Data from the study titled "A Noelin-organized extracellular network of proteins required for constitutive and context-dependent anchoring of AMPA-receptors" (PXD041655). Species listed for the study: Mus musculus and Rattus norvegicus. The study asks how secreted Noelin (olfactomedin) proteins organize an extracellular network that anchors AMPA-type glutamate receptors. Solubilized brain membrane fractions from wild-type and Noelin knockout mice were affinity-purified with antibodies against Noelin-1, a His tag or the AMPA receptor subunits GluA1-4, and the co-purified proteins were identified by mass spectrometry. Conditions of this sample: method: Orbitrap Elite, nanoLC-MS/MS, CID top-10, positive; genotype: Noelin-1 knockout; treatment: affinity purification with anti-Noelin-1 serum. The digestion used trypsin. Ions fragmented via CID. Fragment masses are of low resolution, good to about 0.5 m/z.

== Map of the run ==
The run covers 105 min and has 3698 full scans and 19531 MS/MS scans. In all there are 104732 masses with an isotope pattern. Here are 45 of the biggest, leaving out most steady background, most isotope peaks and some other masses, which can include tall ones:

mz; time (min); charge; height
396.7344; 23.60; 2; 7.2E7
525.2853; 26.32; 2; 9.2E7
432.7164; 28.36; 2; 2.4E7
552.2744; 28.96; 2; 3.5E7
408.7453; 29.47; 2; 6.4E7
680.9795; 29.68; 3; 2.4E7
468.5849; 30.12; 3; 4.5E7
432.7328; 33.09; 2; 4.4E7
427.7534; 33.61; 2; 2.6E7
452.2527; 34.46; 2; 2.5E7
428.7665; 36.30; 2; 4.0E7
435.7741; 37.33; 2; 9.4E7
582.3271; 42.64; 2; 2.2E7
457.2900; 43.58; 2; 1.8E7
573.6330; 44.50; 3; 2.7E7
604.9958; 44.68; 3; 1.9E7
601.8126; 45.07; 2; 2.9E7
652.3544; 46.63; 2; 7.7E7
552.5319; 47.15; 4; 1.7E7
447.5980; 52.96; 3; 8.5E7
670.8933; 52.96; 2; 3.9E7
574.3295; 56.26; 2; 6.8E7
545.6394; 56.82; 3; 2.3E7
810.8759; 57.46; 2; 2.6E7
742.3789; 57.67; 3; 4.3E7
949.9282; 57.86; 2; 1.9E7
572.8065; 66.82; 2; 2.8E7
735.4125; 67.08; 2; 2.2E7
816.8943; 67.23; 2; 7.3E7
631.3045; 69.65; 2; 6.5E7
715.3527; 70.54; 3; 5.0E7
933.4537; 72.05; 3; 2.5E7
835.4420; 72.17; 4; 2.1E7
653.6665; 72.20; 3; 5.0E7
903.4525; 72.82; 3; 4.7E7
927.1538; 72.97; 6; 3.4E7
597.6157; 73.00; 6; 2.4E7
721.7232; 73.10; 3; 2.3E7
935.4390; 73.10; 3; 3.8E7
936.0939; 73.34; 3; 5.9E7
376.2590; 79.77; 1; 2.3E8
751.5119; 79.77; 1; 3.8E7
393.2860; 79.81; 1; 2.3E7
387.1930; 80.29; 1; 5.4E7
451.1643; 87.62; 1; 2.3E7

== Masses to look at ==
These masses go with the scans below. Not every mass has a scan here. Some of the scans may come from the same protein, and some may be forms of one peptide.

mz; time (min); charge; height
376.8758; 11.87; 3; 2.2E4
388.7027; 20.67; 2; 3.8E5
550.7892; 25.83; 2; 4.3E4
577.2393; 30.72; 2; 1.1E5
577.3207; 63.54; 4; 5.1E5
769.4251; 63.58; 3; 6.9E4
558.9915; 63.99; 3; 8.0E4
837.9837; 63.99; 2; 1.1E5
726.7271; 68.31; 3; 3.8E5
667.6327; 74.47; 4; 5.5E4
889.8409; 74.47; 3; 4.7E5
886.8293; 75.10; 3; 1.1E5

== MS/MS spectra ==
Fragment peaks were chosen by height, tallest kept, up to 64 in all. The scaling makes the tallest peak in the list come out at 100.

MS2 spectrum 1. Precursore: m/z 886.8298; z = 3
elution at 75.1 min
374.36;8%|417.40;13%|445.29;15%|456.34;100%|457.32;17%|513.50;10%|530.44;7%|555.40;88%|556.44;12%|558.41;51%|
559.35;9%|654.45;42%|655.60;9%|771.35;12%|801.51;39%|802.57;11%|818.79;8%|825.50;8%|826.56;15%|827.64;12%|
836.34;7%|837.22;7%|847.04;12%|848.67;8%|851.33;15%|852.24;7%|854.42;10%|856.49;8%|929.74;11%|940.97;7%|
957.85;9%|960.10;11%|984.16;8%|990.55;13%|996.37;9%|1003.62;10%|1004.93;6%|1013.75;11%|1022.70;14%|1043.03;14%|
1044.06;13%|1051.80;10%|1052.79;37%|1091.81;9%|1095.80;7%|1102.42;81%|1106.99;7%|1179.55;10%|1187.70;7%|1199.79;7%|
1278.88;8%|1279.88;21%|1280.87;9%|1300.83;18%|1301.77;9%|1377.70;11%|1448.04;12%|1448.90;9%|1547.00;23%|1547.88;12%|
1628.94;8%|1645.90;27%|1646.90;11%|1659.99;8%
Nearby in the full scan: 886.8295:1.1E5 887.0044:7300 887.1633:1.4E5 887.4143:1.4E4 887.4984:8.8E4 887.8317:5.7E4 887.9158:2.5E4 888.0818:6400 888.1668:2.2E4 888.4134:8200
Fragment matches:
456.34 y4
555.40 y5
654.45 y6
801.51 y7
1179.55 y10
818.79 y15++
374.36 b3
445.29 b4
558.41 b5
826.56 b8
1022.70 b10
1279.88 b13
929.74 b18++
1052.79 b20++
1102.42 b21++
530.44 a5
457.32 y4 isotope
556.44 y5 isotope
559.35 b5 isotope
655.60 y6 isotope
802.57 y7 isotope
1280.87 b13 isotope
Possible sequences:
1. IIFALPGNPVSAVVTC[Trioxidation]NLFVVPALR - 0.85
From: Gephyrin (Gphn, Q8BUV3)

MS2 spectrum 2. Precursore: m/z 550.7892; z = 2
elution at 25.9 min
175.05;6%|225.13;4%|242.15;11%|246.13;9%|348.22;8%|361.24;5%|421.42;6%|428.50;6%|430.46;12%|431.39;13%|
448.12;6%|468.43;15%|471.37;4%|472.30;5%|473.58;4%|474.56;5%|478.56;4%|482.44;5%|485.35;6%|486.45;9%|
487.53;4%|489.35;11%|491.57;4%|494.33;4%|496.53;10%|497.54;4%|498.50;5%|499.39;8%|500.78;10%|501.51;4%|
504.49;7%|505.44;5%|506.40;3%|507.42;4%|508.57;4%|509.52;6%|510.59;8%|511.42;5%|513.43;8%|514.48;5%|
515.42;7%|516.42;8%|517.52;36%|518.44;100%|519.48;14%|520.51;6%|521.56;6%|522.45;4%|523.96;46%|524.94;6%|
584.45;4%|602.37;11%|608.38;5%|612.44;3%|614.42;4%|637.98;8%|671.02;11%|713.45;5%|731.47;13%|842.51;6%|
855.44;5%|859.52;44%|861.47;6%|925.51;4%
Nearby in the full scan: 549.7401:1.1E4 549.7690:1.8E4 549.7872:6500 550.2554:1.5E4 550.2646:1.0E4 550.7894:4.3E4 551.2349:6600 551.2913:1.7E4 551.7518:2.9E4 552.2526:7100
Fragment matches:
246.13 y2
361.24 y3
489.35 y4
602.37 y5
731.47 y6
859.52 y7
430.46 y7++
494.33 y8++
242.15 b2
499.39 b4
612.44 b5
855.44 b7
472.30 y4-NH3
713.45 y6-H2O
842.51 y7-NH3
225.13 b2-NH3
Possible sequences:
1. LQQELQDAR - 0.99
From: Janus kinase and microtubule interacting protein 2 (Jakmip2, D3YXK0)

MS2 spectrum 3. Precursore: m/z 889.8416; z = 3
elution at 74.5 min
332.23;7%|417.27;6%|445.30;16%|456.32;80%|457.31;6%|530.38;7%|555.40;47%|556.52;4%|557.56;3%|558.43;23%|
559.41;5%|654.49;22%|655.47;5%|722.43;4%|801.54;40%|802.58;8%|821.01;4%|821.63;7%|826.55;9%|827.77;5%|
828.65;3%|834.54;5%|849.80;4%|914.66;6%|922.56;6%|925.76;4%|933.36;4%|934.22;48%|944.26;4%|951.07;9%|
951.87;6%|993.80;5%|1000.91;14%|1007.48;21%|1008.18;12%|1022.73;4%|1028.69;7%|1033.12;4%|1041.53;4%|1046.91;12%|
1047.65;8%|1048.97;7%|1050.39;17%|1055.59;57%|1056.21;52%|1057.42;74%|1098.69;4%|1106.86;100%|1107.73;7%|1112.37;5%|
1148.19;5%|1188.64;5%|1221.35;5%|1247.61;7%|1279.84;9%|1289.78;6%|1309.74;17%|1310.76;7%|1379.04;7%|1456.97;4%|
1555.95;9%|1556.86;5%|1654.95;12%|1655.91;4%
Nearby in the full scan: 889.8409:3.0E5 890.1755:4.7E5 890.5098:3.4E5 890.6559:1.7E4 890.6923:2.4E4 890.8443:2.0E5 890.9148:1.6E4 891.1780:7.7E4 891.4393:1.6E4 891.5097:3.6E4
Relative to scan 1, this peptide measures about 9.04 Da heavier. Shared peaks include that scan's b5, b8, b10, b13, y4, y5, y6 and y7. Shifted by that mass, divided by the ion's charge: scan 1's b18++ to 934.22, b20++ to 1057.42, b21++ to 1106.86, y10 to 1188.64.
Fragment matches:
456.32 y4
555.40 y5
654.49 y6
801.54 y7
914.66 y8
1028.69 y9
1188.64 y10
1289.78 y11
1055.59 y20++
1112.37 y21++
1221.35 y23++
445.30 b4
558.43 b5
655.47 b6
826.55 b8
1022.73 b10
1279.84 b13
934.22 b18++
1057.42 b20++
1106.86 b21++
530.38 a5
1007.48 b19++ or y19++
457.31 y4 isotope
556.52 y5 isotope
559.41 b5 isotope
802.58 y7 isotope
Possible sequences:
1. IIFALPGNPVSAVVTC[Carbamidomethyl]NLFVVPALR - 0.99
From: Gephyrin (Gphn, Q8BUV3)

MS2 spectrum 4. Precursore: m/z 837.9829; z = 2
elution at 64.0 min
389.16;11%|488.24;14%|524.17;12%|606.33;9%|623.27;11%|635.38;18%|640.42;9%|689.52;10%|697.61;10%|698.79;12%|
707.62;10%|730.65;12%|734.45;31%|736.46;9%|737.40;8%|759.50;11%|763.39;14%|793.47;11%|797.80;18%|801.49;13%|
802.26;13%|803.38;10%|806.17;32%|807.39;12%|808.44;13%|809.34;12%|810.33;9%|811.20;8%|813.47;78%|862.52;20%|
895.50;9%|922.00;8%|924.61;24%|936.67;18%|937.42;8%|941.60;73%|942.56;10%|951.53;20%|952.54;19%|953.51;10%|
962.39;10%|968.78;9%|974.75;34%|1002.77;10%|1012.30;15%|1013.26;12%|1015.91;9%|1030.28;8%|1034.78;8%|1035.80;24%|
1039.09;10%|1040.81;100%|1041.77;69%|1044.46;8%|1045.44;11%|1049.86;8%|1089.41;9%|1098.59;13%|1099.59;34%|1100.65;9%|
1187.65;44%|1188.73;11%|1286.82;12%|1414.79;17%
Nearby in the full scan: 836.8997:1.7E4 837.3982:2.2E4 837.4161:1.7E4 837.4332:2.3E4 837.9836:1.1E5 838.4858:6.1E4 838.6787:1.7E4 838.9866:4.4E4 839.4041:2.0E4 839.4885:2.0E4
Fragment matches:
813.47 y8
941.60 y9
1040.81 y10
1187.65 y11
1286.82 y12
1414.79 y13
389.16 b3
488.24 b4
635.38 b5
734.45 b6
862.52 b7
1041.77 y10 isotope
1188.73 y11 isotope
Possible sequences:
1. FLQVFVQPANVAITK - 0.99
From: Rho GTPase-activating protein 39 (Arhgap39, P59281)

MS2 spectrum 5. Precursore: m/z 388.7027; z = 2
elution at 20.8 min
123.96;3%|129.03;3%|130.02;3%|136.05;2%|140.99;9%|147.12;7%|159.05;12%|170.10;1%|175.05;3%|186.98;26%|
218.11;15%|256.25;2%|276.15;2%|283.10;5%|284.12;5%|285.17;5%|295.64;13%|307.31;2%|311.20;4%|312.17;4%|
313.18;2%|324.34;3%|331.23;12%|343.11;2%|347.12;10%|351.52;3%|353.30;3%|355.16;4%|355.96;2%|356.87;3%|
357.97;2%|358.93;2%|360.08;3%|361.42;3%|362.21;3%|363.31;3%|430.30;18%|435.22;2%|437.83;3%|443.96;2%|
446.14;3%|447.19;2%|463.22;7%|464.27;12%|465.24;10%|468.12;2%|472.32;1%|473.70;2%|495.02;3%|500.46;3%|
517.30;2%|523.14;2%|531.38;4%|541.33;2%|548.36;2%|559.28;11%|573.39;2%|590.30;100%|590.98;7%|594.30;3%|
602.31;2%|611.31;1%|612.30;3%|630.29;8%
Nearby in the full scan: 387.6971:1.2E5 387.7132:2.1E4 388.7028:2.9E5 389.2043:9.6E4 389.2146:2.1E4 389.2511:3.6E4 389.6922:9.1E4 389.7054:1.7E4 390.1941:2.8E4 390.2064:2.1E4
Fragment matches:
147.12 y1
218.11 y2
331.23 y3
430.30 y4
590.30 y5
295.64 y5++
186.98 b2
347.12 b3
446.14 b4
559.28 b5
630.29 b6
612.30 b6-H2O
159.05 a2
602.31 a6
Possible sequences:
1. GEC[Carbamidomethyl]VLAK - 0.99
From: Gephyrin (Gphn, Q8BUV3)

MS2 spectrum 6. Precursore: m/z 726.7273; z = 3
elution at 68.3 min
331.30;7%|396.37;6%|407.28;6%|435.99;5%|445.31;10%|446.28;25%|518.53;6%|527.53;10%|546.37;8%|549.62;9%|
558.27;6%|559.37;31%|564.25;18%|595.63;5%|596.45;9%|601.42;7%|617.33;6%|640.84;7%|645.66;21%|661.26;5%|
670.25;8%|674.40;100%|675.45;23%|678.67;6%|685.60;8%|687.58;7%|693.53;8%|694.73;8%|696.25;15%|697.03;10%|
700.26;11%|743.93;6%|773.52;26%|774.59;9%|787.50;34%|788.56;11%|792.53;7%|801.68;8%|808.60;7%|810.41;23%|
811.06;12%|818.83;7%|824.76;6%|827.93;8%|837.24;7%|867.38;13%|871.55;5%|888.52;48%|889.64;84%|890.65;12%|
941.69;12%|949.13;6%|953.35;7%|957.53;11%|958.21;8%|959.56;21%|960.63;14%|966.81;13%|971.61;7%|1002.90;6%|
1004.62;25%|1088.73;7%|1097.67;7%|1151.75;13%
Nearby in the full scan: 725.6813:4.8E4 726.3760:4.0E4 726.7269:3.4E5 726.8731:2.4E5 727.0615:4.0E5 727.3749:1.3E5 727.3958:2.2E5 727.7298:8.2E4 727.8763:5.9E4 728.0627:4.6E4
Fragment matches:
331.30 y3
446.28 y4
559.37 y5
674.40 y6
787.50 y7
888.52 y8
959.56 y9
837.24 y16++
966.81 y18++
773.52 b7
971.61 b9
696.25 b13++
810.41 b15++
867.38 b16++
871.55 y8-NH3
957.53 y18-H2O++
743.93 b14-H2O++
801.68 b15-H2O++
675.45 y6 isotope
774.59 b7 isotope
960.63 y9 isotope
Possible sequences:
1. VFMKPGLPTTFATLDIDGVR - 0.99
From: Gephyrin (Gphn, Q8BUV3)

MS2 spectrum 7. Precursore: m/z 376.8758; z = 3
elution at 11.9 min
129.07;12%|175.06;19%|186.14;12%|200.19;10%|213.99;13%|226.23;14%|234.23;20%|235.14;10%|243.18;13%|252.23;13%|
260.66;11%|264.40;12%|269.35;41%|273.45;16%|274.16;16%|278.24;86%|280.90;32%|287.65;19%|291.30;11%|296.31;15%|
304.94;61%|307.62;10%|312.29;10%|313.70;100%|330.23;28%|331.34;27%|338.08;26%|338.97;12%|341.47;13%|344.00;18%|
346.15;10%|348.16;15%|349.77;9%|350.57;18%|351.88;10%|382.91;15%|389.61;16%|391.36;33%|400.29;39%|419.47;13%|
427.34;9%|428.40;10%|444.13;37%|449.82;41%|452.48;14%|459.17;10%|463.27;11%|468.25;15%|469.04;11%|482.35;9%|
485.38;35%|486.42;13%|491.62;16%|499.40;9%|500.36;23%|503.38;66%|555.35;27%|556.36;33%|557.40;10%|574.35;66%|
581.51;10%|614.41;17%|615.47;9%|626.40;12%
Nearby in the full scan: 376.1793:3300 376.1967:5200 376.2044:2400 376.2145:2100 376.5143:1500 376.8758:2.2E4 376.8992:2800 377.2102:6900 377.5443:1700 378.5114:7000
Fragment matches:
274.16 y2
503.38 y4
574.35 y5
351.88 y6++
400.29 y7++
444.13 y8++
186.14 b2
243.18 b3
330.23 b4
427.34 b5
555.35 b6
278.24 b6++
626.40 b7
313.70 b7++
428.40 b9++
269.35 b6-H2O++
Possible sequences:
1. GKGSPQAQTVR - 0.99
From: Potassium voltage-gated channel subfamily KQT member 2 (Kcnq2, O88943, Rattus norvegicus)

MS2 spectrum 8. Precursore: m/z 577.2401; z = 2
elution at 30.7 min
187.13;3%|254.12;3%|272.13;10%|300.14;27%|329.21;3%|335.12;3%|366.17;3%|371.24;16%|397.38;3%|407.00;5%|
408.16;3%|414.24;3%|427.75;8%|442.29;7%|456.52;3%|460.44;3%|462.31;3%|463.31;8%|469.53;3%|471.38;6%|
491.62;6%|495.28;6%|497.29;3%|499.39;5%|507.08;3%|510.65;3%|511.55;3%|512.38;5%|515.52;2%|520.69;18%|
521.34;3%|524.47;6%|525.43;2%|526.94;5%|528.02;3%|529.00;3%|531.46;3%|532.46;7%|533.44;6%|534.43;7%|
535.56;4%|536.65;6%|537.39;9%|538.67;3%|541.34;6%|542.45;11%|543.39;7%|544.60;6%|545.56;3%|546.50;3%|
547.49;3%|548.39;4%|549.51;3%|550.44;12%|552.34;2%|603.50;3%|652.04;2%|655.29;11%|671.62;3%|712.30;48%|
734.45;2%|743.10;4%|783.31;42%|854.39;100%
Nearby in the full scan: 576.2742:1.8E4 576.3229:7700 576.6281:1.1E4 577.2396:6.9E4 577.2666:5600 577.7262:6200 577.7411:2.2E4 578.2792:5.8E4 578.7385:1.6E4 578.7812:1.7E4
Fragment matches:
335.12 y2
495.28 y3
655.29 y4
712.30 y5
783.31 y6
854.39 y7
520.69 y8++
300.14 b2
371.24 b3
442.29 b4
499.39 b5
272.13 a2
Possible sequences:
1. IWAAGC[Carbamidomethyl]C[Carbamidomethyl]C[Carbamidomethyl]R - 0.99
From: Potassium voltage-gated channel subfamily KQT member 2 (Kcnq2, O88943, Rattus norvegicus) (or a close relative)

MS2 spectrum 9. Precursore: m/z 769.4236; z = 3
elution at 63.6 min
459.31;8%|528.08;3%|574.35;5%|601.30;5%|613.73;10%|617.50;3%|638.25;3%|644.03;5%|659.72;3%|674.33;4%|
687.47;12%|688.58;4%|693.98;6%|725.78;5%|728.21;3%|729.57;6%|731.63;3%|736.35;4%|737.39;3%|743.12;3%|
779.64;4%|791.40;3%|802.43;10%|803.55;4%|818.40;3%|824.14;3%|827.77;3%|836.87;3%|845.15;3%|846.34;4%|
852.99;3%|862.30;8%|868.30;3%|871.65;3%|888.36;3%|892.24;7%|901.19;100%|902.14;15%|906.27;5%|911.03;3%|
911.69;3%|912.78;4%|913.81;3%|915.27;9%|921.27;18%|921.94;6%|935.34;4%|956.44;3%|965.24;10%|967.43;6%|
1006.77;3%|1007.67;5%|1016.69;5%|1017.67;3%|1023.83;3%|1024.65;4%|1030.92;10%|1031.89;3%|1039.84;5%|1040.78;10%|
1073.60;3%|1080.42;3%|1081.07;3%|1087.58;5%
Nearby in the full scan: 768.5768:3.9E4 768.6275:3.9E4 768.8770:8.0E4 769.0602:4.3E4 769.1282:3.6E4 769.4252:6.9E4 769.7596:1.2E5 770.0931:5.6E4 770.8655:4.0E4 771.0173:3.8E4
Compared with scan 6, the neutral mass is about 128.09 Da heavier. Shifted by that mass, divided by the ion's charge: that scan's y3 to 459.31 (y4 here), y4 to 574.35 (y5 here), y6 to 802.43 (y7 here), y9 to 1087.58 (y10 here), y16++ to 901.19 (y17++ here).
Fragment matches:
459.31 y4
574.35 y5
802.43 y7
1087.58 y10
901.19 y17++
965.24 y18++
1030.92 y19++
803.55 y7 isotope
Possible sequences:
1. VFMKPGLPTTFATLDIDGVRK - 0.99
From: Gephyrin (Gphn, Q8BUV3)

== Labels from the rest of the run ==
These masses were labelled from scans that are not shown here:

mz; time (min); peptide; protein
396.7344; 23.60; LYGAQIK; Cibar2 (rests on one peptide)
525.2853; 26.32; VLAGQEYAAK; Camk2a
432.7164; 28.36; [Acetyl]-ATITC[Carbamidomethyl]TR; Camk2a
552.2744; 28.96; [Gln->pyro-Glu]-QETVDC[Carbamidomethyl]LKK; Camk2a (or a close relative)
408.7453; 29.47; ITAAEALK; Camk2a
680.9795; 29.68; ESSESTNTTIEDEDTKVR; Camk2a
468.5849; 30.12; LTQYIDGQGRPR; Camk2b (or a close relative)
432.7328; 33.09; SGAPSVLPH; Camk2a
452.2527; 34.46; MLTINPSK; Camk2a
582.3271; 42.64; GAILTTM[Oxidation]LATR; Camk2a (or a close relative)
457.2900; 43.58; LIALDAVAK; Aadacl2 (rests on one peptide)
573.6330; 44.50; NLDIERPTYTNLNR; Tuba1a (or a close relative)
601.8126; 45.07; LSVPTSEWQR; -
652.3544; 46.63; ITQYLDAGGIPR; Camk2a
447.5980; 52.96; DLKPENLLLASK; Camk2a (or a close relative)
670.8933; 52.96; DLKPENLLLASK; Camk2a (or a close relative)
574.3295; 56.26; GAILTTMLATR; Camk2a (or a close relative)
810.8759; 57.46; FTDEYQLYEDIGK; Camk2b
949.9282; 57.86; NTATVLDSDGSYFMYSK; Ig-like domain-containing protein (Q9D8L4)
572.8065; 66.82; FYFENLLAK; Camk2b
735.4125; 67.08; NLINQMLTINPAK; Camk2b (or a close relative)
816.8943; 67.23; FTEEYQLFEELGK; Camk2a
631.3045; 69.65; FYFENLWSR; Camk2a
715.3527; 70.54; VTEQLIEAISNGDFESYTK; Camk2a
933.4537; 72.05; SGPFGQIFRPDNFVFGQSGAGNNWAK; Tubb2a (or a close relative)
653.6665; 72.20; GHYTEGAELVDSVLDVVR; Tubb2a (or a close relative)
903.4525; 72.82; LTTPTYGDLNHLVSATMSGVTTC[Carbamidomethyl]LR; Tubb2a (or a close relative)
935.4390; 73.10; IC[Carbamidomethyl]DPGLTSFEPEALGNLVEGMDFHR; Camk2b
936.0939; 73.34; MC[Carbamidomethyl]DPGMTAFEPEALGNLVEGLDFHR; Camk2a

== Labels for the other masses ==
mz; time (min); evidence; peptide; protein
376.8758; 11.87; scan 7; GKGSPQAQTVR; Kcnq2
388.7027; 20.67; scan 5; GEC[Carbamidomethyl]VLAK; Gphn
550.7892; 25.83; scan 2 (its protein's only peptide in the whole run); LQQELQDAR; Jakmip2 (rests on one peptide)
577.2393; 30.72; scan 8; IWAAGC[Carbamidomethyl]C[Carbamidomethyl]C[Carbamidomethyl]R; Kcnq2 (or a close relative)
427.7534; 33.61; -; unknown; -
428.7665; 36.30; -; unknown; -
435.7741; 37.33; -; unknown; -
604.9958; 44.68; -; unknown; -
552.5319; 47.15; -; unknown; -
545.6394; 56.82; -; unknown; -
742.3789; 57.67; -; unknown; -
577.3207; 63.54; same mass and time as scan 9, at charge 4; VFMKPGLPTTFATLDIDGVRK; Gphn
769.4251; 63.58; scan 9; VFMKPGLPTTFATLDIDGVRK; Gphn
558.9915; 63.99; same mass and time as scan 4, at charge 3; FLQVFVQPANVAITK; Arhgap39
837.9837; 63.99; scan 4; FLQVFVQPANVAITK; Arhgap39
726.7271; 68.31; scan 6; VFMKPGLPTTFATLDIDGVR; Gphn
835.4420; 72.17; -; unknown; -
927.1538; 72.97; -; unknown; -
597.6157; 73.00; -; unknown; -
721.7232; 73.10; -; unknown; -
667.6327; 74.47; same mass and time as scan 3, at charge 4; IIFALPGNPVSAVVTC[Carbamidomethyl]NLFVVPALR; Gphn
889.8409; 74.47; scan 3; IIFALPGNPVSAVVTC[Carbamidomethyl]NLFVVPALR; Gphn
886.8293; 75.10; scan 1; IIFALPGNPVSAVVTC[Trioxidation]NLFVVPALR; Gphn
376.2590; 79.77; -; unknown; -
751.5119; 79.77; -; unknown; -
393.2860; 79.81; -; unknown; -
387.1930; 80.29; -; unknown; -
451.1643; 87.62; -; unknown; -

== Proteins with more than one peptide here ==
- Scans 1, 3, 5, 6 and 9: 4 peptides of Gephyrin (Gphn, Q8BUV3). These scans cover residues 500-506 and 632-677 of its 769 residues.
- Scans 7 and 8: 2 peptides of Potassium voltage-gated channel subfamily KQT member 2 (Kcnq2, O88943, Rattus norvegicus). These scans cover residues 145-153 and 436-446 of its 852 residues. 1 of the peptides could also come from a close relative.